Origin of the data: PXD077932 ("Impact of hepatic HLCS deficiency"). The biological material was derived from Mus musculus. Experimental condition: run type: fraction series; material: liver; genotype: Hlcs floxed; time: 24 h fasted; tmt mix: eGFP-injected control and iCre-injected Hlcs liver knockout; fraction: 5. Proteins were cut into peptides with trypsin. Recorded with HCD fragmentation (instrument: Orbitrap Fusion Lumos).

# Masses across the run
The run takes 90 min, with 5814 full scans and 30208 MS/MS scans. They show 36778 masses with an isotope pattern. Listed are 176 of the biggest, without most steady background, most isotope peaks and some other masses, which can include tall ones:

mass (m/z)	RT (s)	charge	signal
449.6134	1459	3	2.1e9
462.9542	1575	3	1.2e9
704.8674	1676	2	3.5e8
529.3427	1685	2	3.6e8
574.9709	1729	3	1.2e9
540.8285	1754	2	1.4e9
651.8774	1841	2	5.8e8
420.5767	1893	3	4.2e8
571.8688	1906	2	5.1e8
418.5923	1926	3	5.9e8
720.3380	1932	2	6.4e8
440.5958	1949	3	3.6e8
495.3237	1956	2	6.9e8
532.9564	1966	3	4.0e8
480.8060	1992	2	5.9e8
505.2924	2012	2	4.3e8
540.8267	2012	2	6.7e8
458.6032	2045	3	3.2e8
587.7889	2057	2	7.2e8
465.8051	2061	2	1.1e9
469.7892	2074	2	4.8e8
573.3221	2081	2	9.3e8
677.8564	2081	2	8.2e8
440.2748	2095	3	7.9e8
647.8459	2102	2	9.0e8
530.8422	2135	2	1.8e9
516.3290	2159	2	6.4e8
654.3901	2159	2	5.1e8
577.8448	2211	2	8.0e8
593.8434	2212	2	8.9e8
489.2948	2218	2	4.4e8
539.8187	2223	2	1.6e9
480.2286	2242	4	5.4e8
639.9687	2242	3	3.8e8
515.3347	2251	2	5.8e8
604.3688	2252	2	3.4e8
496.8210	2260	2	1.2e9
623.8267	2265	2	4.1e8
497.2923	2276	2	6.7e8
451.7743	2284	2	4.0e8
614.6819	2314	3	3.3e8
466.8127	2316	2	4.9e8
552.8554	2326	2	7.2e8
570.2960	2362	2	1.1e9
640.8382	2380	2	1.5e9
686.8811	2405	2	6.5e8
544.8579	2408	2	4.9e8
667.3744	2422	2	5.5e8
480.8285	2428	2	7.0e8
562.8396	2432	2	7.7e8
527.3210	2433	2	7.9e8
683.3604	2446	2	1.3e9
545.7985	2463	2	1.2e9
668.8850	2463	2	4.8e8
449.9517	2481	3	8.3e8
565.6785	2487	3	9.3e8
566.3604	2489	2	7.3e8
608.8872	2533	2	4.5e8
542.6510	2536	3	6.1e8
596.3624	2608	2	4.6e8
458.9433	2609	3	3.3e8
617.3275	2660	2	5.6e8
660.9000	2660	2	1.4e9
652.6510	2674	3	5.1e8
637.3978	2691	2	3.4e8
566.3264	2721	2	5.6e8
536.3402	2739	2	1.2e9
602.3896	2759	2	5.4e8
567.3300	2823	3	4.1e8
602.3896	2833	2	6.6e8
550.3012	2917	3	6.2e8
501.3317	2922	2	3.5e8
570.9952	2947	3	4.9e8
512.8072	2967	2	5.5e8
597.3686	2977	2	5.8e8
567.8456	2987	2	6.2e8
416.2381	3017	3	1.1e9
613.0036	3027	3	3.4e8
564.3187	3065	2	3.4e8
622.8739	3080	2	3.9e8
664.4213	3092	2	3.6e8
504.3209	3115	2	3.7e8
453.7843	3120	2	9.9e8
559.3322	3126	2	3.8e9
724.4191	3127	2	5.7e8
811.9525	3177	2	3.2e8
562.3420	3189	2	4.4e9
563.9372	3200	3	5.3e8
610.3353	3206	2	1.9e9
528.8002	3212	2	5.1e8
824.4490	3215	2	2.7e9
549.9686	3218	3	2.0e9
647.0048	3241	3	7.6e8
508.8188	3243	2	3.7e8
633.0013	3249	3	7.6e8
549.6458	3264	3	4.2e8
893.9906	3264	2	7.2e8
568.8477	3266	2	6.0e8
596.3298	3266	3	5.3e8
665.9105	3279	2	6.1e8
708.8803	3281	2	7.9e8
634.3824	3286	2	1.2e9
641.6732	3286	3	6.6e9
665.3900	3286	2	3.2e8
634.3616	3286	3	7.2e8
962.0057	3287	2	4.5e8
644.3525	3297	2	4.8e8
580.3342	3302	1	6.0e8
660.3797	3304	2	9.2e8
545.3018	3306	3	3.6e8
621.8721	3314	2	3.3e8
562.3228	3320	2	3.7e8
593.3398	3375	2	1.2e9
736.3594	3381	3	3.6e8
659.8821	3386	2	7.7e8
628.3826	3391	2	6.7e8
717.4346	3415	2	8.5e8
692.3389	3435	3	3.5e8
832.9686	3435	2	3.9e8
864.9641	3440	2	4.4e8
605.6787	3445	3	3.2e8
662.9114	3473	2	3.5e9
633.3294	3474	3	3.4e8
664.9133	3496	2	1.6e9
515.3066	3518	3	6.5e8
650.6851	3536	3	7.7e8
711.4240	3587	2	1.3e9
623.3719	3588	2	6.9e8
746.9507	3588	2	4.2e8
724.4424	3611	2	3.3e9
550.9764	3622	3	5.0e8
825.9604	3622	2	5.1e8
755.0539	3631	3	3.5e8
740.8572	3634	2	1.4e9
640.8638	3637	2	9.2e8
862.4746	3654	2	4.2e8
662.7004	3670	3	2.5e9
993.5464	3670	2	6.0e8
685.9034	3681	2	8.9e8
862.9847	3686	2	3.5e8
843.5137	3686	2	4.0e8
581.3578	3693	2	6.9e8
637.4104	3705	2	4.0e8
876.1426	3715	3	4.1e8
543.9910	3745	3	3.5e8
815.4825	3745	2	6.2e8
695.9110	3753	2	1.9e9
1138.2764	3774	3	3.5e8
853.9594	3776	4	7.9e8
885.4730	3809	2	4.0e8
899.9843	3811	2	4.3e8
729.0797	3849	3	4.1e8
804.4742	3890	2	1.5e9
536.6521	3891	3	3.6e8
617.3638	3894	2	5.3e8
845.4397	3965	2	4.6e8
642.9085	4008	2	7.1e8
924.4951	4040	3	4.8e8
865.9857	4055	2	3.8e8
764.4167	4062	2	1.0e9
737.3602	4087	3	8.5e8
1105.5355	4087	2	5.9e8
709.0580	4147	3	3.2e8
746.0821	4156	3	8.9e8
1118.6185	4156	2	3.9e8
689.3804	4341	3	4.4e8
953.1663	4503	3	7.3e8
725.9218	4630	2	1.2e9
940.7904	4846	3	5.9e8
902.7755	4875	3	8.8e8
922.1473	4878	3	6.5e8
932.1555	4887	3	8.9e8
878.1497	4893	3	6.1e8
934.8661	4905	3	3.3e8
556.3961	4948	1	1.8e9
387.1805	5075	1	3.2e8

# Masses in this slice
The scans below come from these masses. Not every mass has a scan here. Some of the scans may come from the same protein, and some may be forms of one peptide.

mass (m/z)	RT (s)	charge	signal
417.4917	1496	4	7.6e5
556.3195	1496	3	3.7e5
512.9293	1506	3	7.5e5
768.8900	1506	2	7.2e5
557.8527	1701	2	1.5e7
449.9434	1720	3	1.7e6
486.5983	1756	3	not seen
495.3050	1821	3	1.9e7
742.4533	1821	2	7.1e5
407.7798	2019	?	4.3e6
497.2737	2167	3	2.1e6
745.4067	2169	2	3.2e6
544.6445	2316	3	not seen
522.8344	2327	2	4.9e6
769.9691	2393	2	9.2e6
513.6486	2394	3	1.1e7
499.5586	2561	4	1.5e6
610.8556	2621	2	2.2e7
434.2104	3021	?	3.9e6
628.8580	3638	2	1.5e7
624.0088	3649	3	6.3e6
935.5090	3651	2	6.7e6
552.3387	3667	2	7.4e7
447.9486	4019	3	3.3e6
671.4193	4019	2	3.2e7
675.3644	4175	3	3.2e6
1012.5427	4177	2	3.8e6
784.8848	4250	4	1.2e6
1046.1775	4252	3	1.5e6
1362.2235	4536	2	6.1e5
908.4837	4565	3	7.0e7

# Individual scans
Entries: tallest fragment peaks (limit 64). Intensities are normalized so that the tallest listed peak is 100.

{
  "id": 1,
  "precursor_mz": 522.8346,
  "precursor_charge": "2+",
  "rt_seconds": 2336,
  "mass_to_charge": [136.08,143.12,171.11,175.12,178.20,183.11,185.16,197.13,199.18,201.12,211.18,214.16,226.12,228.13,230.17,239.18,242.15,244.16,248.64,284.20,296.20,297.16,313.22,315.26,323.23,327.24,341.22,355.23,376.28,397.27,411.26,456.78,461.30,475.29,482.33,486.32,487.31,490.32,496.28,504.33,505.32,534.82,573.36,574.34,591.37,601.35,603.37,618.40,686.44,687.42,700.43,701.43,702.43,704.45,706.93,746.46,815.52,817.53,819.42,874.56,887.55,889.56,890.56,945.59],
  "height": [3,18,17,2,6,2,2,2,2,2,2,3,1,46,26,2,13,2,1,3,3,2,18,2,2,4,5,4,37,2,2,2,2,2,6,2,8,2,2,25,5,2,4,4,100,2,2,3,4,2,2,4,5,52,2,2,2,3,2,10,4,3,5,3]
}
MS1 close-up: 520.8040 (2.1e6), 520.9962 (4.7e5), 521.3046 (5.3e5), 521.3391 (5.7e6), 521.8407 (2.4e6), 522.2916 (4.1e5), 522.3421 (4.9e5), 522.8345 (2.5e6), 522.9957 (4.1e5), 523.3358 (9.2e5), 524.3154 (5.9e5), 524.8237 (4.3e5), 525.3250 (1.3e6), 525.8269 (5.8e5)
Assignments: 376.28 (y1 +K(+229.16)), 504.33 (y2 +Q), 591.37 (y3 +S), 704.45 (y4 +L), 817.53 (y5 +L), 874.56 (y6 +G), 945.59 (y7 +A), 171.11 (b2 +VA), 228.13 (b3 +G), 341.22 (b4 +L), 486.32 (y2-H2O), 487.31 (y2-NH3), 573.36 (y3-H2O), 574.34 (y3-NH3), 686.44 (y4-H2O), 687.42 (y4-NH3), 143.12 (a2), 313.22 (a4), 183.11 (int. LS-H2O), 201.12 (int. LS), 242.15 (int. AGL), 284.20 (int. GLL), 355.23 (int. AGLL), 230.17 (whole tag)
Candidate: VAGLLSQK(+229.16)
Chance of being right: 0.99
Not ruled out: none
Protein: Cation-independent mannose-6-phosphate receptor (Igf2r, Q07113)

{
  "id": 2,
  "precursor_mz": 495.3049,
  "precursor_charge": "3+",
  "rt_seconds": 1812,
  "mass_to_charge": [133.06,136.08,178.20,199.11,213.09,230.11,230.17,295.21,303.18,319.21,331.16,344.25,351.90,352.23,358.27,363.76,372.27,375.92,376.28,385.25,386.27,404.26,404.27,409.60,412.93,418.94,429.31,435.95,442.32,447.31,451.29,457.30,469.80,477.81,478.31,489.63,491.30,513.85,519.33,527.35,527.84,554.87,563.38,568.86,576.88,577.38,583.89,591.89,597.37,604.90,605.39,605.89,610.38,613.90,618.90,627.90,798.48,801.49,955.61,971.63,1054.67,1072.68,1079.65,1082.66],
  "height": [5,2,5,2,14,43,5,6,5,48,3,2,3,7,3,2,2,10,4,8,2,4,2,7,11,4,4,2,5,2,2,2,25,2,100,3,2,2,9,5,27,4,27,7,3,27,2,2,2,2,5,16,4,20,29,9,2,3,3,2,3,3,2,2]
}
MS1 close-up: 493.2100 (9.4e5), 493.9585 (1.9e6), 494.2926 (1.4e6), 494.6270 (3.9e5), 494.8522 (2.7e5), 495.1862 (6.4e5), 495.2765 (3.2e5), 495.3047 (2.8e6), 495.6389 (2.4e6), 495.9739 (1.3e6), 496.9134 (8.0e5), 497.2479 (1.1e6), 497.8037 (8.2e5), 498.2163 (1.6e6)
Assignments: 133.06 (y1 +N), 230.11 (y2 +P), 331.16 (y3 +T), 386.27 (b1 +(+229.16)-R), 372.27 (b2^2 +K(+229.16)), 955.61 (b4 +PD), 478.31 (b4^2), 1054.67 (b5 +V), 527.84 (b5^2), 577.38 (b6^2 +V), 627.90 (b7^2 +T), 213.09 (y2-NH3), 363.76 (b2-NH3^2), 469.80 (b4-NH3^2), 519.33 (b5-NH3^2), 568.86 (b6-NH3^2), 618.90 (b7-H2O^2), 489.63 (p-NH3^3), 199.11 (int. TP), 230.17 (whole tag)
Candidate: (+229.16)-RK(+229.16)PDVVTPN
Chance of being right: 0.99
Not ruled out: none
Protein: Glycogen [starch] synthase, liver (Gys2, Q8VCB3)

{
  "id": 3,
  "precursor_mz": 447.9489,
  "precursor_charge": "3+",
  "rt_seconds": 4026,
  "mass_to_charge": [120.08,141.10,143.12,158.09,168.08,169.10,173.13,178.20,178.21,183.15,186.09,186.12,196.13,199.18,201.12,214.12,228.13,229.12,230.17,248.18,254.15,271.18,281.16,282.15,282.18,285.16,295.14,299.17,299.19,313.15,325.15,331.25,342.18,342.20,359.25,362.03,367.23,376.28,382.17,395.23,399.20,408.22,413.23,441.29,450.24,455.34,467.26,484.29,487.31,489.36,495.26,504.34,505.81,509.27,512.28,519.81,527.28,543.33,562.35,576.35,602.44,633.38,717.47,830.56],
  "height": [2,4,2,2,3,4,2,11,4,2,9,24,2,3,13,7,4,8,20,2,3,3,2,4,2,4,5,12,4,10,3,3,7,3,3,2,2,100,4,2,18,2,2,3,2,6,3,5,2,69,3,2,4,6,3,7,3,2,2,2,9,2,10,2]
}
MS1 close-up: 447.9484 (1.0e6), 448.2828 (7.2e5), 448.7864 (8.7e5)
Assignments: 376.28 (y1 +K(+229.16)), 489.36 (y2 +L), 602.44 (y3 +I), 717.47 (y4 +D), 830.56 (y5 +I), 214.12 (b2 +NV), 342.18 (b3 +Q), 399.20 (b4 +G), 512.28 (b5 +I), 359.25 (y1-NH3), 325.15 (b3-NH3), 382.17 (b4-NH3), 495.26 (b5-NH3), 186.12 (a2), 484.29 (a5), 158.09 (int. QG-CO), 186.09 (int. QG), 201.12 (int. ID-CO), 228.13 (int. VQ), 229.12 (int. ID), 285.16 (int. VQG), 299.17 (int. QGI), 342.20 (int. IID), 230.17 (whole tag)
Candidate: NVQGIIDILK(+229.16)
Chance of being right: 0.99
Not ruled out: none
Protein: Leucine-rich PPR motif-containing protein, mitochondrial (Lrpprc, Q6PB66)

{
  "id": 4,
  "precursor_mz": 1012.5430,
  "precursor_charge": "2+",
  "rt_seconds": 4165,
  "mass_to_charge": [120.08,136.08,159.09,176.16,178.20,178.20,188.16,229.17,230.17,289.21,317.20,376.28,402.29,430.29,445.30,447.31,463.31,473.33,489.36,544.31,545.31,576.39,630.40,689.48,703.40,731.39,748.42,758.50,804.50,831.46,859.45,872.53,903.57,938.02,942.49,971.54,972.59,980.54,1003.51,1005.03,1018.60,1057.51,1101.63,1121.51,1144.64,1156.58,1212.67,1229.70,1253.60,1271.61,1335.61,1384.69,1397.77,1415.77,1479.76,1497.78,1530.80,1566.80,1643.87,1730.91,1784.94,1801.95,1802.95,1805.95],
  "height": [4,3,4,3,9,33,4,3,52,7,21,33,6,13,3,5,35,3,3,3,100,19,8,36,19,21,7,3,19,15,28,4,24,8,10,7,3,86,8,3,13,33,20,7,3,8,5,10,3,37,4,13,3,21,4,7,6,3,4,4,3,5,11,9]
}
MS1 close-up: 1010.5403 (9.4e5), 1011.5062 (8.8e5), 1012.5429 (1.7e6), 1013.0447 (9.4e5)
Assignments: 376.28 (y1 +K(+229.16)), 463.31 (y2 +S), 576.39 (y3 +L), 689.48 (y4 +L), 804.50 (y5 +D), 903.57 (y6 +V), 1018.60 (y7 +D), 1479.76 (y10 +WQM(+15.99)), 317.20 (b1 +(+229.16)-S), 430.29 (b2 +L), 545.31 (b3 +D), 731.39 (b4 +W), 859.45 (b5 +Q), 1121.51 (b7 +M(+15.99)D), 1335.61 (b9 +VD), 445.30 (y2-H2O), 1101.63 (y8-CH4SO), 1229.70 (y9-CH4SO), 1415.77 (y10-CH4SO), 1530.80 (y11-CH4SO), 1643.87 (y12-CH4SO), 942.49 (b6-CH4SO), 1057.51 (b7-CH4SO), 1156.58 (b8-CH4SO), 1271.61 (b9-CH4SO), 1384.69 (b10-CH4SO), 1497.78 (b11-CH4SO), 289.21 (a1), 402.29 (a2), 703.40 (a4), 831.46 (a5), 980.54 (p-CH4SO^2), 159.09 (imm(W)), 230.17 (whole tag)
Candidate: (+229.16)-SLDWQM(+15.99)DVDLLSK(+229.16)
Chance of being right: 0.99
Not ruled out: none
Protein: 26S proteasome non-ATPase regulatory subunit 6 (Psmd6, Q99JI4)

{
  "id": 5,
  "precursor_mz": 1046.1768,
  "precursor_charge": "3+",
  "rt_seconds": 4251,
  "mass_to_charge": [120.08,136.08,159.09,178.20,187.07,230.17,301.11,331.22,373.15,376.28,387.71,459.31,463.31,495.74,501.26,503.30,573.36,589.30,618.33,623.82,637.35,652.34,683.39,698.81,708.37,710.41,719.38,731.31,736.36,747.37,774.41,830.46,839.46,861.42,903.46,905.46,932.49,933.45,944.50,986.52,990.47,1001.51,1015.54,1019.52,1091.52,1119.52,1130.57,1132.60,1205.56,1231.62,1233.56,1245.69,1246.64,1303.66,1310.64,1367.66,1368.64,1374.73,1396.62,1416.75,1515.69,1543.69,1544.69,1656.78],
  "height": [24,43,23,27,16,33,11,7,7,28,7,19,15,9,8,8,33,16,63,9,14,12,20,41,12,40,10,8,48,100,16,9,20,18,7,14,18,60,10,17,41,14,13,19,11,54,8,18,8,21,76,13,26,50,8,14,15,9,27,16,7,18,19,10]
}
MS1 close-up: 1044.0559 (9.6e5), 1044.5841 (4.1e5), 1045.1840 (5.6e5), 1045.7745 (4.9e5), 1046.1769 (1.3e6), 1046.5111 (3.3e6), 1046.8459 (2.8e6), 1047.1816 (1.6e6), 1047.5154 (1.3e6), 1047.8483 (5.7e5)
Assignments: 376.28 (y1 +K(+229.16)), 637.35 (y3 +NM(+15.99)), 774.41 (y4 +H), 387.71 (y4^2), 903.46 (y5 +E), 1310.64 (y8 +PYF), 1367.66 (y9 +G), 331.22 (b1 +(+229.16)-T), 503.30 (b3 +TA), 618.33 (b4 +D), 747.37 (b5 +E), 933.45 (b6 +W), 990.47 (b7 +G), 1119.52 (b8 +E), 1233.56 (b9 +N), 1396.62 (b10 +Y), 1543.69 (b11 +F), 1656.78 (b12 +L), 459.31 (y2-CH4SO), 573.36 (y3-CH4SO), 710.41 (y4-CH4SO), 839.46 (y5-CH4SO), 986.52 (y6-CH4SO), 1246.64 (y8-CH4SO), 1303.66 (y9-CH4SO), 1416.75 (y10-CH4SO), 719.38 (a5), 905.46 (a6), 1091.52 (a8), 1205.56 (a9), 1515.69 (a11), 187.07 (int. AD), 301.11 (int. GEN), 373.15 (int. EWG), 120.08 (imm(F)), 136.08 (imm(Y)), 159.09 (imm(W)), 230.17 (whole tag), 1544.69 (b11 iso1)
Candidate: (+229.16)-TTADEWGENYFLIGPYFEHNM(+15.99)K(+229.16)
Chance of being right: 0.99
Not ruled out: none
Protein: Glycogen [starch] synthase, liver (Gys2, Q8VCB3)

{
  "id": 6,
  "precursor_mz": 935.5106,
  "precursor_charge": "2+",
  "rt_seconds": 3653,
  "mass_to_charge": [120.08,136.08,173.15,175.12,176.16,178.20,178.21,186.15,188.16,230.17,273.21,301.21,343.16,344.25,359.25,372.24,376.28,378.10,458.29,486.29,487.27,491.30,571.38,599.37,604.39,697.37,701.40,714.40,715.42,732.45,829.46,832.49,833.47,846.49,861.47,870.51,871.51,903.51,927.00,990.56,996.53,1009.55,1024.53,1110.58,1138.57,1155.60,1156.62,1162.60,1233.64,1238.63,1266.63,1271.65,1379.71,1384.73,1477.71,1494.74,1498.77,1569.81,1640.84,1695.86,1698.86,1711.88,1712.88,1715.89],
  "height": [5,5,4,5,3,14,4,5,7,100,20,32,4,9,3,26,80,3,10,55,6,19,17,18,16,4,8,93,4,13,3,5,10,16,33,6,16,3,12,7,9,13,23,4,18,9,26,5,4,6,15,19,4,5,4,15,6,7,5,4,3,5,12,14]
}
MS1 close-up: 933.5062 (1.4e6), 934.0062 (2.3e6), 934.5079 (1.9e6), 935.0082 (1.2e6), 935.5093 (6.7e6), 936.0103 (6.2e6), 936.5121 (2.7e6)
Assignments: 376.28 (y1 +K(+229.16)), 491.30 (y2 +D), 604.39 (y3 +L), 732.45 (y4 +Q), 846.49 (y5 +N), 1009.55 (y6 +Y), 1156.62 (y7 +F), 1271.65 (y8 +D), 1384.73 (y9 +I), 1498.77 (y10 +N), 1569.81 (y11 +A), 301.21 (b1 +(+229.16)-A), 372.24 (b2 +A), 486.29 (b3 +N), 599.37 (b4 +I), 714.40 (b5 +D), 861.47 (b6 +F), 1024.53 (b7 +Y), 1138.57 (b8 +N), 1266.63 (b9 +Q), 1379.71 (b10 +L), 1494.74 (b11 +D), 359.25 (y1-NH3), 715.42 (y4-NH3), 829.46 (y5-NH3), 697.37 (b5-NH3), 1477.71 (b11-NH3), 273.21 (a1), 344.25 (a2), 458.29 (a3), 571.38 (a4), 833.47 (a6), 996.53 (a7), 1110.58 (a8), 1238.63 (a9), 927.00 (p-NH3^2), 343.16 (int. NID), 120.08 (imm(F)), 136.08 (imm(Y)), 230.17 (whole tag)
Candidate: (+229.16)-AANIDFYNQLDK(+229.16)
Chance of being right: 0.99
Not ruled out: none
Protein: Glycogen [starch] synthase, liver (Gys2, Q8VCB3)

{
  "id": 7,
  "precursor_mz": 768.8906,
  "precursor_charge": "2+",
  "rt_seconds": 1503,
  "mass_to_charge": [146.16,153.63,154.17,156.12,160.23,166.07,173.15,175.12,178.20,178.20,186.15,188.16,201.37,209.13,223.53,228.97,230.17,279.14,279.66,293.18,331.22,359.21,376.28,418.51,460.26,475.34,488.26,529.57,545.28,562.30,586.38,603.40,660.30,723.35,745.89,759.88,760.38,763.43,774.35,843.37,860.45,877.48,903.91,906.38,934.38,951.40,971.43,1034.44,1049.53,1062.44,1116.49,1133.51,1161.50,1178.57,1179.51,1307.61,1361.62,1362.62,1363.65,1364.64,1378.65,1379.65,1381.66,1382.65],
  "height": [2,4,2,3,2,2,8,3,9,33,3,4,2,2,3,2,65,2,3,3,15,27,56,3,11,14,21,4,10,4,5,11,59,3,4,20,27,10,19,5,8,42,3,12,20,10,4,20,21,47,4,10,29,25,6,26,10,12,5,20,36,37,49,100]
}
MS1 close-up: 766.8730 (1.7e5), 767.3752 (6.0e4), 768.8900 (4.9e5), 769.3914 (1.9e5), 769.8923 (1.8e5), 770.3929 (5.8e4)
Assignments: 376.28 (y1 +K(+229.16)), 475.34 (y2 +V), 603.40 (y3 +Q), 763.43 (y4 +C(+57.02)), 877.48 (y5 +N), 1049.53 (y7 +GD), 1178.57 (y8 +E), 359.21 (b1 +(+229.16)-E), 488.26 (b2 +E), 545.28 (b3 +G), 660.30 (b4 +D), 774.35 (b5 +N), 934.38 (b6 +C(+57.02)), 1062.44 (b7 +Q), 1161.50 (b8 +V), 586.38 (y3-NH3), 860.45 (y5-NH3), 331.22 (a1), 460.26 (a2), 906.38 (a6), 1034.44 (a7), 1133.51 (a8), 759.88 (p-H2O^2), 760.38 (p-NH3^2), 230.17 (whole tag)
Candidate: (+229.16)-EEGDNC(+57.02)QVK(+229.16)
Chance of being right: 0.99
Not ruled out: none
Protein: Cation-independent mannose-6-phosphate receptor (Igf2r, Q07113)

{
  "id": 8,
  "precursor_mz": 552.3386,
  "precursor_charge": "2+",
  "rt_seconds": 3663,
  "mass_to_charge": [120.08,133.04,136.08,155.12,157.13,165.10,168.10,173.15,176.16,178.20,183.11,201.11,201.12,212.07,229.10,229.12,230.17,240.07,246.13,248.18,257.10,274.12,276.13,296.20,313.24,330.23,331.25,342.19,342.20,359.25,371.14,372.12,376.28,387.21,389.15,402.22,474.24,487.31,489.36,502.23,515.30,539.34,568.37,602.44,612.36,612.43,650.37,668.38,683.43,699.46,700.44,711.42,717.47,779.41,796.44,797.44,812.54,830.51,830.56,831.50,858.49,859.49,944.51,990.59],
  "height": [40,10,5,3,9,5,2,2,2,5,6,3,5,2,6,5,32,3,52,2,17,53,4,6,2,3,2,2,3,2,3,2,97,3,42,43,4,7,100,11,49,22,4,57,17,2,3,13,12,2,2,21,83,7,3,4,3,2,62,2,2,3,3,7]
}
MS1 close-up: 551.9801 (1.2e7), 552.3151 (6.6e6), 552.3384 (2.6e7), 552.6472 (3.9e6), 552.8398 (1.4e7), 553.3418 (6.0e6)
Assignments: 376.28 (y1 +K(+229.16)), 489.36 (y2 +L), 602.44 (y3 +I), 717.47 (y4 +D), 830.56 (y5 +L), 990.59 (y6 +C(+57.02)), 274.12 (b2 +IC(+57.02)), 387.21 (b3 +L), 502.23 (b4 +D), 359.25 (y1-NH3), 699.46 (y4-H2O), 700.44 (y4-NH3), 812.54 (y5-H2O), 246.13 (a2), 474.24 (a4), 201.12 (int. LD-CO), 229.12 (int. LD), 342.20 (int. LDI), 389.15 (int. C(+57.02)LD), 133.04 (imm(C(cam))), 230.17 (whole tag)
Candidate: IC(+57.02)LDILK(+229.16)
Chance of being right: 0.95
Not ruled out: none
Protein: Ubiquitin-conjugating enzyme E2 N (Ube2n, P61089) (or a close relative)

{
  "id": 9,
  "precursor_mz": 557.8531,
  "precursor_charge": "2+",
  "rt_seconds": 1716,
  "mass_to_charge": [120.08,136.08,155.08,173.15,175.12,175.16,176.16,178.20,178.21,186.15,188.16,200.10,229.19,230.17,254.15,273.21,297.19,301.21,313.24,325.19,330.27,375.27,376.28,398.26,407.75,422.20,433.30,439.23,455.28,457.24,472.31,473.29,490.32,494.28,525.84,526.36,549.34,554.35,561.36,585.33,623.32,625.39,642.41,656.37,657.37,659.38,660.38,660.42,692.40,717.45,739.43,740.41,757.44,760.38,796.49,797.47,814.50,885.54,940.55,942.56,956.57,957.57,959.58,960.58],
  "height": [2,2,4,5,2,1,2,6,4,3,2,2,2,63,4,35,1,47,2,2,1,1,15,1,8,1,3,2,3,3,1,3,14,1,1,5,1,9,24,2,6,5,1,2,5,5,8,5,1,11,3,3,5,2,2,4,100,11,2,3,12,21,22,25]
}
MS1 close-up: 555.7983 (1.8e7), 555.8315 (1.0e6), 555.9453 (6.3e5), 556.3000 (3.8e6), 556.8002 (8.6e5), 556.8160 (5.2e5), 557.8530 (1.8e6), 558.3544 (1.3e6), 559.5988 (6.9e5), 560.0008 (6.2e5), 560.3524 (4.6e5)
Assignments: 376.28 (y1 +K(+229.16)), 490.32 (y2 +N), 561.36 (y3 +A), 660.42 (y4 +V), 717.45 (y5 +G), 814.50 (y6 +P), 407.75 (y6^2), 301.21 (b1 +(+229.16)-A), 398.26 (b2 +P), 455.28 (b3 +G), 554.35 (b4 +V), 625.39 (b5 +A), 739.43 (b6 +N), 472.31 (y2-H2O), 473.29 (y2-NH3), 642.41 (y4-H2O), 797.47 (y6-NH3), 273.21 (a1), 526.36 (a4), 549.34 (p-NH3^2), 155.08 (int. PG), 254.15 (int. PGV), 325.19 (int. PGVA), 439.23 (int. PGVAN), 230.17 (whole tag)
Candidate: (+229.16)-APGVANK(+229.16)
Chance of being right: 0.99
Not ruled out: none
Protein: Coxsackievirus and adenovirus receptor homolog (Cxadr, P97792)

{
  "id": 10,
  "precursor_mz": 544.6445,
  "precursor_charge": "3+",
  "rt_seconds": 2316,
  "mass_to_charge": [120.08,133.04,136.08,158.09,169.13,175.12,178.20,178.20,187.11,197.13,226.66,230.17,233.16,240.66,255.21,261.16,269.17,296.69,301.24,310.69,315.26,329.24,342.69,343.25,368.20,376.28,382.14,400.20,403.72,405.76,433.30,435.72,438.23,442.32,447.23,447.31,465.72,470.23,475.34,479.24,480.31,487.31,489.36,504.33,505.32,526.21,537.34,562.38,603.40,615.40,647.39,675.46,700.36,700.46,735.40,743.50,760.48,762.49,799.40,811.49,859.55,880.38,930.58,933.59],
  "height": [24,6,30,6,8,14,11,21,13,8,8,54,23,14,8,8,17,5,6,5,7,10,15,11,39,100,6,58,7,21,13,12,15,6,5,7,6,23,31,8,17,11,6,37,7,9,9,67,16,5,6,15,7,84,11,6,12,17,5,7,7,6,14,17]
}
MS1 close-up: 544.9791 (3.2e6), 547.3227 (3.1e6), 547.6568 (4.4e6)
Assignments: 376.28 (y1 +K(+229.16)), 475.34 (y2 +V), 562.38 (y3 +S), 675.46 (y4 +I), 762.49 (y5 +S), 343.25 (b1 +(+229.16)-I), 480.31 (b2 +H), 240.66 (b2^2), 537.34 (b3 +G), 269.17 (b3^2), 342.69 (b4^2 +M(+15.99)), 799.40 (b5 +D), 400.20 (b5^2), 435.72 (b6^2 +A), 479.24 (b7^2 +S), 735.40 (b5-CH4SO), 470.23 (b7-H2O^2), 315.26 (a1), 230.17 (whole tag)
Candidate: (+229.16)-IHGM(+15.99)DASISVK(+229.16)
Chance of being right: 0.99
Not ruled out: none
Protein: Intermembrane lipid transfer protein VPS13C (Vps13c, Q8BX70)

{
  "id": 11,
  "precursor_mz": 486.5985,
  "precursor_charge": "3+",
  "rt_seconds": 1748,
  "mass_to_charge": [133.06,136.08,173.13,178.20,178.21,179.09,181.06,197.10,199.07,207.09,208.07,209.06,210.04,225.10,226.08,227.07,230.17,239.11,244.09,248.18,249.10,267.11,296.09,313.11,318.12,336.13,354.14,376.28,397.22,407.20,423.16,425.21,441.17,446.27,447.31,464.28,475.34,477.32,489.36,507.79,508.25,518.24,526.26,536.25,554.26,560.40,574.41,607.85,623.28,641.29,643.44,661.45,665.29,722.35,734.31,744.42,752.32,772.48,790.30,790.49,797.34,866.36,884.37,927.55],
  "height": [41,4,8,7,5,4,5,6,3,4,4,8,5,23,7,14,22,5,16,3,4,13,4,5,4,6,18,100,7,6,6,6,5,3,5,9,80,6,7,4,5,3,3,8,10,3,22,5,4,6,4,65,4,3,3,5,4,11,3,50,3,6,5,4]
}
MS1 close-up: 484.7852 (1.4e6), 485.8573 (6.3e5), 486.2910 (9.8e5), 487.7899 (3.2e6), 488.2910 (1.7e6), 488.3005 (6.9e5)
Assignments: 376.28 (y1 +K(+229.16)), 475.34 (y2 +V), 574.41 (y3 +V), 661.45 (y4 +S), 790.49 (y5 +E), 927.55 (y6 +H), 464.28 (y6^2), 507.79 (y7^2 +S), 607.85 (y9^2 +SL), 244.09 (b2 +DQ), 797.34 (b7), 884.37 (b8 +S), 643.44 (y4-H2O), 772.48 (y5-H2O), 226.08 (b2-H2O), 227.07 (b2-NH3), 313.11 (b3-H2O), 866.36 (b8-H2O), 197.10 (int. SH-CO), 207.09 (int. SH-H2O), 225.10 (int. SH), 239.11 (int. HE-CO), 249.10 (int. HE-H2O), 267.11 (int. HE), 336.13 (int. SHE-H2O), 354.14 (int. SHE), 425.21 (int. SLSH), 441.17 (int. SHES), 230.17 (whole tag)
Candidate: DQSLSHESVVK(+229.16)
Chance of being right: 0.99
Not ruled out: none
Protein: Zinc finger ZZ-type and EF-hand domain-containing protein 1 (Zzef1, Q5SSH7)

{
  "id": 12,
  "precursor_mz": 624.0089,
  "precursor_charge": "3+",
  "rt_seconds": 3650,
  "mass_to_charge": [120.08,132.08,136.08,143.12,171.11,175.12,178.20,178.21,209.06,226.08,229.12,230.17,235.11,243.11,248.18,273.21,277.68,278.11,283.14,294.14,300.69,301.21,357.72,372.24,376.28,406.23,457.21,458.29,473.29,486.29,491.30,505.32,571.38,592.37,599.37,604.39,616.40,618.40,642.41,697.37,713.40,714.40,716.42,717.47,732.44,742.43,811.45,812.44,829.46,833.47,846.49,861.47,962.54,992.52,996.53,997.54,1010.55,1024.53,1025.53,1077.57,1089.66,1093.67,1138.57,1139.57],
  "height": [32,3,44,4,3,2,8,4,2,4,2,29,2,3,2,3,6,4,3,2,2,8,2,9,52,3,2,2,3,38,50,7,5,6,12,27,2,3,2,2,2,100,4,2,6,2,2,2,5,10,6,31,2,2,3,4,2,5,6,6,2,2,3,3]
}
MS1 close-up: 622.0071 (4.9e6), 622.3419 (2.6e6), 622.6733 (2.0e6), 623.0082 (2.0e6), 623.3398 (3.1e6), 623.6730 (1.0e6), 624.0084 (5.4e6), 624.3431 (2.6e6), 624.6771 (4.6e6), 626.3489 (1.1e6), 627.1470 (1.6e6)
The same neutral mass as scan 6, at another charge and at about the same time. Recurring here: that scan's b6, b7, b8, y1, y2, y3, y4 and y5.
Assignments: 376.28 (y1 +K(+229.16)), 491.30 (y2 +D), 604.39 (y3 +L), 732.44 (y4 +Q), 846.49 (y5 +N), 301.21 (b1 +(+229.16)-A), 372.24 (b2 +A), 486.29 (b3 +N), 599.37 (b4 +I), 714.40 (b5 +D), 861.47 (b6 +F), 1024.53 (b7 +Y), 1138.57 (b8 +N), 473.29 (y2-H2O), 357.72 (y4-H2O^2), 829.46 (y5-NH3), 992.52 (y6-NH3), 697.37 (b5-NH3), 273.21 (a1), 458.29 (a3), 571.38 (a4), 833.47 (a6), 996.53 (a7), 229.12 (int. ID), 243.11 (int. NQ), 278.11 (int. YN), 120.08 (imm(F)), 136.08 (imm(Y)), 230.17 (whole tag), 997.54 (a7 iso1), 1025.53 (b7 iso1), 1139.57 (b8 iso1)
Candidate: (+229.16)-AANIDFYNQLDK(+229.16)
Chance of being right: 0.99
Not ruled out: none
Protein: Glycogen [starch] synthase, liver (Gys2, Q8VCB3)

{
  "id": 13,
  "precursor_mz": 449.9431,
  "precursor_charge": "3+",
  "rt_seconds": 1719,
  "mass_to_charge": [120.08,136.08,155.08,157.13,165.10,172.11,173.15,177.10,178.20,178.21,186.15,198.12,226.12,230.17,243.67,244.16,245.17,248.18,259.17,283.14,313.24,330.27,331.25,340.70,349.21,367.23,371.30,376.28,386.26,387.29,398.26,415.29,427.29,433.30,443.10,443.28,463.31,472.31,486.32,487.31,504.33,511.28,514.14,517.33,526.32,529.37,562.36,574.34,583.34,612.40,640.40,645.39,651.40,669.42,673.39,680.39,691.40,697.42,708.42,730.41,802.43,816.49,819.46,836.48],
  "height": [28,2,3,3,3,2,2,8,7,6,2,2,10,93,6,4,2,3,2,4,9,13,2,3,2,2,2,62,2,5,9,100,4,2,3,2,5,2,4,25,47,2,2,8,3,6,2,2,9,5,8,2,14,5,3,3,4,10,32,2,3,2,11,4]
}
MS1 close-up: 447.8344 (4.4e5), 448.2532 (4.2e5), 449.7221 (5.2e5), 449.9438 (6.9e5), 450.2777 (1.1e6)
Assignments: 376.28 (y1 +K(+229.16)), 504.33 (y2 +Q), 651.40 (y3 +F), 708.42 (y4 +G), 836.48 (y5 +Q), 415.29 (b2 +(+229.16)-KG), 640.40 (b4 +PQ), 697.42 (b5 +G), 349.21 (b5^2), 486.32 (y2-H2O), 487.31 (y2-NH3), 244.16 (y2-NH3^2), 691.40 (y4-NH3), 819.46 (y5-NH3), 398.26 (b2-NH3), 680.39 (b5-NH3), 340.70 (b5-NH3^2), 330.27 (a1), 387.29 (a2), 612.40 (a4), 669.42 (a5), 155.08 (int. GP), 198.12 (int. PQ-CO), 226.12 (int. PQ), 283.14 (int. GPQ), 120.08 (imm(F)), 230.17 (whole tag)
Candidate: (+229.16)-KGPQGFQK(+229.16)
Chance of being right: 0.85
Not ruled out: K(+229.16)GPQGFQK(+229.16) (prob. 0.05)
Protein: Cation-independent mannose-6-phosphate receptor (Igf2r, Q07113)

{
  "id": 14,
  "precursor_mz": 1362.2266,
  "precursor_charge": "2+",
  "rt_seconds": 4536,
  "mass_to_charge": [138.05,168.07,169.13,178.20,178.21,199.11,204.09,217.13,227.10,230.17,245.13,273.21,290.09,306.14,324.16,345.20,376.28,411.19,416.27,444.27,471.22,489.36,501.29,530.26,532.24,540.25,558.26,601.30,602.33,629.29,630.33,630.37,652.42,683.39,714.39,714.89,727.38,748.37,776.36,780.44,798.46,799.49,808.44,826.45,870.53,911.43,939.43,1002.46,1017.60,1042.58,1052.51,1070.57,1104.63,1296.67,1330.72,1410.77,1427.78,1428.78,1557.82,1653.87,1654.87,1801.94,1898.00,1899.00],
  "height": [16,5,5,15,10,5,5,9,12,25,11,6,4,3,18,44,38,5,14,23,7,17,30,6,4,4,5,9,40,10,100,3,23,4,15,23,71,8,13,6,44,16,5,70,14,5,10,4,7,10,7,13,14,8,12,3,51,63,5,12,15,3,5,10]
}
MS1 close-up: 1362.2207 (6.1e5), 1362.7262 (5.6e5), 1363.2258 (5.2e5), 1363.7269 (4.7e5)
Assignments: 376.28 (y1 +K(+229.16)), 489.36 (y2 +I), 652.42 (y3 +Y), 799.49 (y4 +F), 870.53 (y5 +A), 1017.60 (y6 +F), 1104.63 (y7 +S), 1330.72 (y9 +PE), 1427.78 (y10 +P), 714.39 (y10^2), 1653.87 (y12 +PE), 1898.00 (y14 +PF), 345.20 (b1 +(+229.16)-D), 444.27 (b2 +V), 501.29 (b3 +G), 630.33 (b4 +E), 727.38 (b5 +P), 826.45 (b6 +V), 1070.57 (b8 +PF), 1296.67 (b10 +PE), 808.44 (b6-H2O), 416.27 (a2), 602.33 (a4), 798.46 (a6), 1042.58 (a8), 199.11 (int. EP-CO), 217.13 (int. PF-CO), 227.10 (int. EP), 245.13 (int. PF), 306.14 (int. SFA), 324.16 (int. PEP), 411.19 (int. PPES), 471.22 (int. PFPE), 532.24 (int. PESFA), 558.26 (int. PPESF), 629.29 (int. PPESFA), 230.17 (whole tag), 714.89 (y10^2 iso1), 1428.78 (y10 iso1), 1654.87 (y12 iso1), 1899.00 (y14 iso1)
Candidate: (+229.16)-DVGEPVPFPEPPESFAFYIK(+229.16)
Chance of being right: 0.99
Not ruled out: none
Protein: Leucine-rich PPR motif-containing protein, mitochondrial (Lrpprc, Q6PB66)

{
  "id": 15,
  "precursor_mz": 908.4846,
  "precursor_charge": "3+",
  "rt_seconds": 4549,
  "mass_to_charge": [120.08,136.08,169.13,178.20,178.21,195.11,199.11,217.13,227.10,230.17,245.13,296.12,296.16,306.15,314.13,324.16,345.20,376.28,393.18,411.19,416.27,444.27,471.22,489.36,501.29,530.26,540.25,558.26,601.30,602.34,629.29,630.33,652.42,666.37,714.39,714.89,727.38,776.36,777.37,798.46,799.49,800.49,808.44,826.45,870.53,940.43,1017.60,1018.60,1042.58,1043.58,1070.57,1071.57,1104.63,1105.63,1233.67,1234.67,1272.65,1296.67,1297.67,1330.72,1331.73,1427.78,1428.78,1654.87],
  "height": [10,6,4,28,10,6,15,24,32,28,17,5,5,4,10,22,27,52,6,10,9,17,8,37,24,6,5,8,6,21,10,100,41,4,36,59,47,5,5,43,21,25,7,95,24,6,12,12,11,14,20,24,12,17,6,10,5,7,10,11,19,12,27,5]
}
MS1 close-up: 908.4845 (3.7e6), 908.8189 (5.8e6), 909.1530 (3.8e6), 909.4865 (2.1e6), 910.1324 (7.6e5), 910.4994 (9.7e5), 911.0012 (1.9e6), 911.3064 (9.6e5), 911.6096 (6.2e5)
Same neutral mass as scan 14, in a different charge state and at about the same time. Recurring here: that scan's y3, y4, y5, y6, y7, y9, y10 and y10^2.
Assignments: 376.28 (y1 +K(+229.16)), 489.36 (y2 +I), 652.42 (y3 +Y), 799.49 (y4 +F), 870.53 (y5 +A), 1017.60 (y6 +F), 1104.63 (y7 +S), 1233.67 (y8 +E), 1330.72 (y9 +P), 1427.78 (y10 +P), 714.39 (y10^2), 345.20 (b1 +(+229.16)-D), 444.27 (b2 +V), 501.29 (b3 +G), 630.33 (b4 +E), 727.38 (b5 +P), 826.45 (b6 +V), 1070.57 (b8 +PF), 1296.67 (b10 +PE), 808.44 (b6-H2O), 416.27 (a2), 602.34 (a4), 798.46 (a6), 1042.58 (a8), 195.11 (int. PP), 199.11 (int. EP-CO), 217.13 (int. PF-CO), 227.10 (int. EP), 245.13 (int. PF), 296.12 (int. PES-H2O), 306.15 (int. SFA), 314.13 (int. PES), 324.16 (int. PEP), 411.19 (int. PPES), 471.22 (int. PFPE), 558.26 (int. PPESF), 629.29 (int. PPESFA), 120.08 (imm(F)), 136.08 (imm(Y)), 230.17 (whole tag), 714.89 (y10^2 iso1), 1018.60 (y6 iso1), 1043.58 (a8 iso1), 1071.57 (b8 iso1), 1297.67 (b10 iso1)
Candidate: (+229.16)-DVGEPVPFPEPPESFAFYIK(+229.16)
Chance of being right: 0.99
Not ruled out: none
Protein: Leucine-rich PPR motif-containing protein, mitochondrial (Lrpprc, Q6PB66)

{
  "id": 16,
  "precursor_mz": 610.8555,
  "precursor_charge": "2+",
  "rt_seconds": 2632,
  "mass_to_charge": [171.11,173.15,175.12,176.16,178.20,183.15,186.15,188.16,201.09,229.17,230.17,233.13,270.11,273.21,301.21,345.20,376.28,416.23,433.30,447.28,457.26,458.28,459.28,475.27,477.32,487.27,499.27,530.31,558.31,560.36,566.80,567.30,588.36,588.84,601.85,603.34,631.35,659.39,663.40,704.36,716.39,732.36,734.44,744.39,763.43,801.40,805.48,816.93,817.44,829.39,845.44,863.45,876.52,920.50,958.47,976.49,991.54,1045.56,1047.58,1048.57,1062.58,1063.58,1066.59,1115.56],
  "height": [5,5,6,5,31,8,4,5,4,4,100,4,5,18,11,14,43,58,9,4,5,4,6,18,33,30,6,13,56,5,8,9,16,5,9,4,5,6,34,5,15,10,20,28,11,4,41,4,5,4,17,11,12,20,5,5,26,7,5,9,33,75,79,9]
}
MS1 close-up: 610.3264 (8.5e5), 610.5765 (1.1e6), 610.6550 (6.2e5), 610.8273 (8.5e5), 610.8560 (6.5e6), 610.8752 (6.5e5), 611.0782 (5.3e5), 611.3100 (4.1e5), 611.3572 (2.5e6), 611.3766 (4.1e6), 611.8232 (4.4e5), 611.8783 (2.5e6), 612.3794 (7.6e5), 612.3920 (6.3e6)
Assignments: 376.28 (y1 +K(+229.16)), 477.32 (y2 +T), 663.40 (y3 +W), 734.44 (y4 +A), 805.48 (y5 +A), 920.50 (y6 +D), 301.21 (b1 +(+229.16)-A), 416.23 (b2 +D), 487.27 (b3 +A), 558.31 (b4 +A), 744.39 (b5 +W), 845.44 (b6 +T), 273.21 (a1), 459.28 (a3), 530.31 (a4), 716.39 (a5), 817.44 (a6), 601.85 (p-H2O^2), 230.17 (whole tag)
Candidate: (+229.16)-ADAAWTK(+229.16)
Chance of being right: 0.99
Not ruled out: none
Protein: Leucine-rich PPR motif-containing protein, mitochondrial (Lrpprc, Q6PB66)

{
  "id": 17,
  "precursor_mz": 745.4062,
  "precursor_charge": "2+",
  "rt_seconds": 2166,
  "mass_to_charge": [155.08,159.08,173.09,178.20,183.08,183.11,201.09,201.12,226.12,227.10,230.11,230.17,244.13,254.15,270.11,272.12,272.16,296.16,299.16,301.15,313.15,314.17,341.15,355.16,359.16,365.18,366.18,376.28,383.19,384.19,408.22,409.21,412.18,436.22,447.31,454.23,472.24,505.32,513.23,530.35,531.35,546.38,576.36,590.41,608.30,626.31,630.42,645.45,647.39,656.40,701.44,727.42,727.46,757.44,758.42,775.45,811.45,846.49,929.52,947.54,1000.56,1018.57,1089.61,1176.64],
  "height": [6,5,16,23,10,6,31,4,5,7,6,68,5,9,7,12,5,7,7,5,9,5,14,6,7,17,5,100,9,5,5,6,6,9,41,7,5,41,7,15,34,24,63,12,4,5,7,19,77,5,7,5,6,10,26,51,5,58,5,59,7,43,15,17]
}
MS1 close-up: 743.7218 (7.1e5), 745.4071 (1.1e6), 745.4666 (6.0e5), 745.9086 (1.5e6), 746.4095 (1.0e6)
Assignments: 376.28 (y1 +K(+229.16)), 505.32 (y2 +E), 576.36 (y3 +A), 647.39 (y4 +A), 775.45 (y5 +Q), 846.49 (y6 +A), 947.54 (y7 +T), 1018.57 (y8 +A), 1089.61 (y9 +A), 1176.64 (y10 +S), 201.09 (b2 +EA), 314.17 (b3 +L), 472.24 (b5 +SA), 757.44 (y5-H2O), 758.42 (y5-NH3), 929.52 (y7-H2O), 1000.56 (y8-H2O), 183.08 (b2-H2O), 296.16 (b3-H2O), 383.19 (b4-H2O), 454.23 (b5-H2O), 626.31 (b7-H2O), 173.09 (a2), 159.08 (int. SA), 183.11 (int. LS-H2O), 201.12 (int. LS), 226.12 (int. AAT-H2O), 230.11 (int. SAA), 244.13 (int. AAT), 254.15 (int. ALS-H2O), 272.12 (int. AAE), 272.16 (int. ALS), 301.15 (int. TAQ), 230.17 (whole tag)
Candidate: EALSAATAQAAEK(+229.16)
Chance of being right: 0.99
Not ruled out: none
Protein: Intermembrane lipid transfer protein VPS13C (Vps13c, Q8BX70)

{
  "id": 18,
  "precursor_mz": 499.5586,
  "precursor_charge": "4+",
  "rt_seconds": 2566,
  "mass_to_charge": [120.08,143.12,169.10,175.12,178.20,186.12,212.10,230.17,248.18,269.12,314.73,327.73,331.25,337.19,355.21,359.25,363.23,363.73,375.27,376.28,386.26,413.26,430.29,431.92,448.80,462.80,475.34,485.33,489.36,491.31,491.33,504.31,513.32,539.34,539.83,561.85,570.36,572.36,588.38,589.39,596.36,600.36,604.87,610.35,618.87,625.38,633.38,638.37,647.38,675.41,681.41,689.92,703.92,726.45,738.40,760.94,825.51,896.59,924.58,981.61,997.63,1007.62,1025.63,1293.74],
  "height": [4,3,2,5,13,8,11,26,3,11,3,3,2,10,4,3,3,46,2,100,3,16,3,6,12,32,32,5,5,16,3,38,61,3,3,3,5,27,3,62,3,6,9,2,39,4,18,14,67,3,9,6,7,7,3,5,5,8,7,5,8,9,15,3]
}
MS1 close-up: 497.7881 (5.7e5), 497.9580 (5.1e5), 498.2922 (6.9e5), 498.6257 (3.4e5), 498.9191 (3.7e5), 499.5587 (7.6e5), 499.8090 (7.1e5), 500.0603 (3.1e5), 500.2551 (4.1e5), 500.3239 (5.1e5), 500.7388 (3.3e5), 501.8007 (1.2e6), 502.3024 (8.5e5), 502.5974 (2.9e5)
Assignments: 376.28 (y1 +K(+229.16)), 475.34 (y2 +V), 589.39 (y3 +N), 726.45 (b4), 363.73 (b4^2), 825.51 (b5 +V), 413.26 (b5^2), 924.58 (b6 +V), 462.80 (b6^2), 1025.63 (b7 +T), 513.32 (b7^2), 561.85 (b8^2 +P), 618.87 (b9^2 +N), 1293.74 (b10 +G), 647.38 (b10^2), 431.92 (b10^3), 703.92 (b11^2 +L), 760.94 (b12^2 +N), 359.25 (y1-NH3), 572.36 (y3-NH3), 355.21 (b4-NH3^2), 1007.62 (b7-H2O), 504.31 (b7-H2O^2), 638.37 (b10-H2O^2), 896.59 (a6), 997.63 (a7), 212.10 (int. PN), 269.12 (int. PNG), 230.17 (whole tag)
Candidate: RK(+229.16)PDVVTPNGLNVK(+229.16)
Chance of being right: 0.99
Not ruled out: none
Protein: Glycogen [starch] synthase, liver (Gys2, Q8VCB3)

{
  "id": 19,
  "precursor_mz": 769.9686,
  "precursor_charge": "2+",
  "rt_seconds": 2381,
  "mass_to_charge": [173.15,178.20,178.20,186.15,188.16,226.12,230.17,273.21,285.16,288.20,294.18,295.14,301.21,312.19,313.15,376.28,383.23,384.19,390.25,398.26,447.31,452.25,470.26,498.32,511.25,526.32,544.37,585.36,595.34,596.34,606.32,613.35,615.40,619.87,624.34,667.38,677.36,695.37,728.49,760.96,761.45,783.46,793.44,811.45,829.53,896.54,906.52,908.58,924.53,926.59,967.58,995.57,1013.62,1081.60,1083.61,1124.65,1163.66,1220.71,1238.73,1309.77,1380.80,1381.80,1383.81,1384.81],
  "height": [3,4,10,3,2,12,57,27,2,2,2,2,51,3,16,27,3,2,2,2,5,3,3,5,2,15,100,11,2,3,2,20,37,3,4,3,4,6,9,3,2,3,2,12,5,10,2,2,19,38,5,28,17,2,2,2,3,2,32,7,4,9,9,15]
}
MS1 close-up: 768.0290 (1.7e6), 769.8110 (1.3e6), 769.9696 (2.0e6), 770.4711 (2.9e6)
Assignments: 376.28 (y1 +K(+229.16)), 447.31 (y2 +A), 544.37 (y3 +P), 615.40 (y4 +A), 728.49 (y5 +L), 829.53 (y6 +T), 926.59 (y7 +P), 1013.62 (y8 +S), 1238.73 (y10 +PQ), 619.87 (y10^2), 301.21 (b1 +(+229.16)-A), 398.26 (b2 +P), 526.32 (b3 +Q), 613.35 (b4 +S), 811.45 (b6 +PT), 924.53 (b7 +L), 995.57 (b8 +A), 1163.66 (b10 +PA), 908.58 (y7-H2O), 1124.65 (y9-NH3), 1220.71 (y10-H2O), 595.34 (b4-H2O), 793.44 (b6-H2O), 906.52 (b7-H2O), 273.21 (a1), 498.32 (a3), 585.36 (a4), 783.46 (a6), 896.54 (a7), 967.58 (a8), 760.96 (p-H2O^2), 761.45 (p-NH3^2), 226.12 (int. PQ), 294.18 (int. PTL-H2O), 295.14 (int. PQS-H2O), 312.19 (int. PTL), 313.15 (int. PQS), 383.23 (int. PTLA), 511.25 (int. PQSPT), 624.34 (int. PQSPTL), 230.17 (whole tag)
Candidate: (+229.16)-APQSPTLAPAK(+229.16)
Chance of being right: 0.99
Not ruled out: none
Protein: Coxsackievirus and adenovirus receptor homolog (Cxadr, P97792)

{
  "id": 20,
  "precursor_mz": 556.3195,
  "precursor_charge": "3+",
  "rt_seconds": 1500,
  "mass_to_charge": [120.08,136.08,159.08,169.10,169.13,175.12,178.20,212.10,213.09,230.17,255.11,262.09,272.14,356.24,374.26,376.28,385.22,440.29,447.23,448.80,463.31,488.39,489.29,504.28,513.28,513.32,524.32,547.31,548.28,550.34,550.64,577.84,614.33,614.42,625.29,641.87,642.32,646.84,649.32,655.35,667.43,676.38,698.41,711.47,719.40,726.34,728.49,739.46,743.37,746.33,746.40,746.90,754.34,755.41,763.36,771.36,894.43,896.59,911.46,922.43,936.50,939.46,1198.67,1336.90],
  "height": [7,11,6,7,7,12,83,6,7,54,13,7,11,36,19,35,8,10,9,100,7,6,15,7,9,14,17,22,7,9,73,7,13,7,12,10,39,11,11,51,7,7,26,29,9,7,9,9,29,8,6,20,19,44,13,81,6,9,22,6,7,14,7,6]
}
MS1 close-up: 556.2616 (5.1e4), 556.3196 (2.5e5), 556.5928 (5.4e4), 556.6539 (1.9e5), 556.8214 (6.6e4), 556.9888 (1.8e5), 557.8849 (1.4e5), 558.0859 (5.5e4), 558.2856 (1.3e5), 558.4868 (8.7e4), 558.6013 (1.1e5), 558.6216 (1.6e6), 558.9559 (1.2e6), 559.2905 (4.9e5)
Assignments: 376.28 (y1 +K(+229.16)), 728.49 (y4 +PVR), 896.59 (y6 +PA), 448.80 (y6^2), 513.32 (y7^2 +E), 577.84 (y8^2 +E), 641.87 (y9^2 +Q), 698.41 (y10^2 +L), 272.14 (b2 +RD), 385.22 (b3 +L), 513.28 (b4 +Q), 642.32 (b5 +E), 771.36 (b6 +E), 939.46 (b8 +PA), 614.42 (y3-NH3), 711.47 (y4-NH3), 356.24 (y4-NH3^2), 440.29 (y6-NH3^2), 255.11 (b2-NH3), 625.29 (b5-NH3), 754.34 (b6-NH3), 922.43 (b8-NH3), 614.33 (a5), 743.37 (a6), 911.46 (a8), 550.64 (p-NH3^3), 169.10 (int. PA), 230.17 (whole tag)
Candidate: RDLQEEPAPVRK(+229.16)
Chance of being right: 0.99
Not ruled out: none
Protein: Leucine-rich PPR motif-containing protein, mitochondrial (Lrpprc, Q6PB66)

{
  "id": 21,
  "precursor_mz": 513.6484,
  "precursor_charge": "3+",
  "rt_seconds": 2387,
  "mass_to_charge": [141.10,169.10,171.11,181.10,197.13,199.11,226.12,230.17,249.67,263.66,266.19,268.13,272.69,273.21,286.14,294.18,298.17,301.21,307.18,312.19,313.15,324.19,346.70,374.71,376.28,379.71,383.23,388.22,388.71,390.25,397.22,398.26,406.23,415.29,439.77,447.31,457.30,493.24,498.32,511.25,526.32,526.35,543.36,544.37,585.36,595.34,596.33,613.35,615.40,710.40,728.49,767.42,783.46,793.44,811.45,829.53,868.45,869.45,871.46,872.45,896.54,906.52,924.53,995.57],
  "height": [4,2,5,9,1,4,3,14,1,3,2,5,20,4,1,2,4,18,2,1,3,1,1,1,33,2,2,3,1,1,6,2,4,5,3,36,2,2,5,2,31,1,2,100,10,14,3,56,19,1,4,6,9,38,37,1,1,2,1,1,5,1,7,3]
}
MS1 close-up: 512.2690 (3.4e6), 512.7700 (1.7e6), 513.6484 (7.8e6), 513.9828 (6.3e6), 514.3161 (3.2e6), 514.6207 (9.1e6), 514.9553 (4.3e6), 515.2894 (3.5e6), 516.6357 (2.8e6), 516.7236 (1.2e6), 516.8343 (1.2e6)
Same neutral mass as scan 19, in a different charge state and at about the same time. Shared peaks include that scan's b7, b8, y1, y2, y3, y4, y5 and y6.
Assignments: 376.28 (y1 +K(+229.16)), 447.31 (y2 +A), 544.37 (y3 +P), 272.69 (y3^2), 615.40 (y4 +A), 728.49 (y5 +L), 829.53 (y6 +T), 301.21 (b1 +(+229.16)-A), 398.26 (b2 +P), 526.32 (b3 +Q), 613.35 (b4 +S), 710.40 (b5 +P), 811.45 (b6 +T), 924.53 (b7 +L), 995.57 (b8 +A), 526.35 (y3-H2O), 595.34 (b4-H2O), 596.33 (b4-NH3), 793.44 (b6-H2O), 906.52 (b7-H2O), 273.21 (a1), 498.32 (a3), 585.36 (a4), 783.46 (a6), 896.54 (a7), 141.10 (int. AP-CO), 169.10 (int. AP), 171.11 (int. PT-CO), 181.10 (int. PT-H2O), 199.11 (int. PT), 226.12 (int. PQ), 268.13 (int. SPT-H2O), 286.14 (int. SPT), 294.18 (int. PTL-H2O), 312.19 (int. PTL), 313.15 (int. PQS), 383.23 (int. PTLA), 511.25 (int. PQSPT), 230.17 (whole tag)
Candidate: (+229.16)-APQSPTLAPAK(+229.16)
Chance of being right: 0.99
Not ruled out: none
Protein: Coxsackievirus and adenovirus receptor homolog (Cxadr, P97792)

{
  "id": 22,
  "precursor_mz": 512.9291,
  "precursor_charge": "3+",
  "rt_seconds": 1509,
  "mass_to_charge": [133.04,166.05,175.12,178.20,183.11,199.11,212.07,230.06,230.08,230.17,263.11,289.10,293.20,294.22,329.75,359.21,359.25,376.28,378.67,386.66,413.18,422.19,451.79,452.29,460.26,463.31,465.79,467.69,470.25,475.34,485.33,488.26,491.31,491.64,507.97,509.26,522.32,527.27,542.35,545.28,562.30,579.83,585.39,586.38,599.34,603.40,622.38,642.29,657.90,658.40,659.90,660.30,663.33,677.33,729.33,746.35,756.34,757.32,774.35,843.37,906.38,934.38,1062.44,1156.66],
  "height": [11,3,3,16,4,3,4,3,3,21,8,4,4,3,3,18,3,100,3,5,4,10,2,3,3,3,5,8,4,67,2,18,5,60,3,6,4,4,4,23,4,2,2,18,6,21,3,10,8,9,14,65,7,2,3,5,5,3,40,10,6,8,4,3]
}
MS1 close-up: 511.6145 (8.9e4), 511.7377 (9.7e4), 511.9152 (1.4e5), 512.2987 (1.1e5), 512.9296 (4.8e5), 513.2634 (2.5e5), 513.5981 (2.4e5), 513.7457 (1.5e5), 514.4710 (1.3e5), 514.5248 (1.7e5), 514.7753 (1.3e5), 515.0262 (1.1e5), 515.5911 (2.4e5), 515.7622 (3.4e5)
Same neutral mass as scan 7, in a different charge state and at about the same time. Shared peaks include scan 7's b3, b4, b5, b6, b7, y1, y2 and y3.
Assignments: 376.28 (y1 +K(+229.16)), 475.34 (y2 +V), 603.40 (y3 +Q), 359.21 (b1 +(+229.16)-E), 488.26 (b2 +E), 545.28 (b3 +G), 660.30 (b4 +D), 774.35 (b5 +N), 934.38 (b6 +C(+57.02)), 1062.44 (b7 +Q), 359.25 (y1-NH3), 585.39 (y3-H2O), 586.38 (y3-NH3), 470.25 (b2-H2O), 527.27 (b3-H2O), 642.29 (b4-H2O), 756.34 (b5-H2O), 757.32 (b5-NH3), 460.26 (a2), 746.35 (a5), 906.38 (a6), 230.08 (int. DN), 289.10 (int. C(+57.02)Q), 133.04 (imm(C(cam))), 230.17 (whole tag)
Candidate: (+229.16)-EEGDNC(+57.02)QVK(+229.16)
Chance of being right: 0.99
Not ruled out: none
Protein: Cation-independent mannose-6-phosphate receptor (Igf2r, Q07113)

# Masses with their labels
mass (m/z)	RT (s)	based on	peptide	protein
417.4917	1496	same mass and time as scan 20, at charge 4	RDLQEEPAPVRK(+229.16)	Lrpprc
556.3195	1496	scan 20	RDLQEEPAPVRK(+229.16)	Lrpprc
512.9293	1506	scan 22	(+229.16)-EEGDNC(+57.02)QVK(+229.16)	Igf2r
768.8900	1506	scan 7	(+229.16)-EEGDNC(+57.02)QVK(+229.16)	Igf2r
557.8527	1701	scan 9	(+229.16)-APGVANK(+229.16)	Cxadr
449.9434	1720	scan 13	(+229.16)-KGPQGFQK(+229.16) (site uncertain)	Igf2r
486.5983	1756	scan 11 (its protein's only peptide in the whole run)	DQSLSHESVVK(+229.16)	Zzef1 (rests on one peptide)
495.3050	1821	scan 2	(+229.16)-RK(+229.16)PDVVTPN	Gys2
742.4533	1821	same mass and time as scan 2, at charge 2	(+229.16)-RK(+229.16)PDVVTPN	Gys2
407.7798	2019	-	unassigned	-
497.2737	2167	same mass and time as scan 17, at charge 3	EALSAATAQAAEK(+229.16)	Vps13c
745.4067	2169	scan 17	EALSAATAQAAEK(+229.16)	Vps13c
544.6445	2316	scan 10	(+229.16)-IHGM(+15.99)DASISVK(+229.16)	Vps13c
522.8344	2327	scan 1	VAGLLSQK(+229.16)	Igf2r
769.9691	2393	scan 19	(+229.16)-APQSPTLAPAK(+229.16)	Cxadr
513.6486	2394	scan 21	(+229.16)-APQSPTLAPAK(+229.16)	Cxadr
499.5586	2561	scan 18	RK(+229.16)PDVVTPNGLNVK(+229.16)	Gys2
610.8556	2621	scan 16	(+229.16)-ADAAWTK(+229.16)	Lrpprc
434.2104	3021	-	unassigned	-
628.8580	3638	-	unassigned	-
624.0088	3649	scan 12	(+229.16)-AANIDFYNQLDK(+229.16)	Gys2
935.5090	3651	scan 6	(+229.16)-AANIDFYNQLDK(+229.16)	Gys2
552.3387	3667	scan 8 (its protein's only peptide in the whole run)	IC(+57.02)LDILK(+229.16)	Ube2n (or a close relative) (rests on one peptide)
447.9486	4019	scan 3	NVQGIIDILK(+229.16)	Lrpprc
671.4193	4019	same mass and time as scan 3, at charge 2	NVQGIIDILK(+229.16)	Lrpprc
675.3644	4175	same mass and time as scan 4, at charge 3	(+229.16)-SLDWQM(+15.99)DVDLLSK(+229.16)	Psmd6
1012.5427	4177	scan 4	(+229.16)-SLDWQM(+15.99)DVDLLSK(+229.16)	Psmd6
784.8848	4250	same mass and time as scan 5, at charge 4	(+229.16)-TTADEWGENYFLIGPYFEHNM(+15.99)K(+229.16)	Gys2
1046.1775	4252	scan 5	(+229.16)-TTADEWGENYFLIGPYFEHNM(+15.99)K(+229.16)	Gys2
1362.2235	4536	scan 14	(+229.16)-DVGEPVPFPEPPESFAFYIK(+229.16)	Lrpprc
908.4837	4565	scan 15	(+229.16)-DVGEPVPFPEPPESFAFYIK(+229.16)	Lrpprc

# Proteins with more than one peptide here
- Scans 1, 7, 13 and 22: 3 peptides of Cation-independent mannose-6-phosphate receptor (Igf2r, Q07113). These scans cover residues 1215-1223 and 1279-1294 of its 2483 residues.
- Scans 2, 5, 6, 12 and 18: 4 peptides of Glycogen [starch] synthase, liver (Gys2, Q8VCB3). These scans cover residues 54-75, 215-226 and 272-285 of its 704 residues.
- Scans 3, 14, 15, 16 and 20: 4 peptides of Leucine-rich PPR motif-containing protein, mitochondrial (Lrpprc, Q6PB66). These scans cover residues 66-77, 453-462, 973-979 and 1363-1382 of its 1392 residues.
- Scans 9, 19 and 21: 2 peptides of Coxsackievirus and adenovirus receptor homolog (Cxadr, P97792). These scans cover residues 125-131 and 329-339 of its 365 residues.
- Scans 10 and 17: 2 peptides of Intermembrane lipid transfer protein VPS13C (Vps13c, Q8BX70). These scans cover residues 1210-1222 and 1621-1631 of its 3748 residues.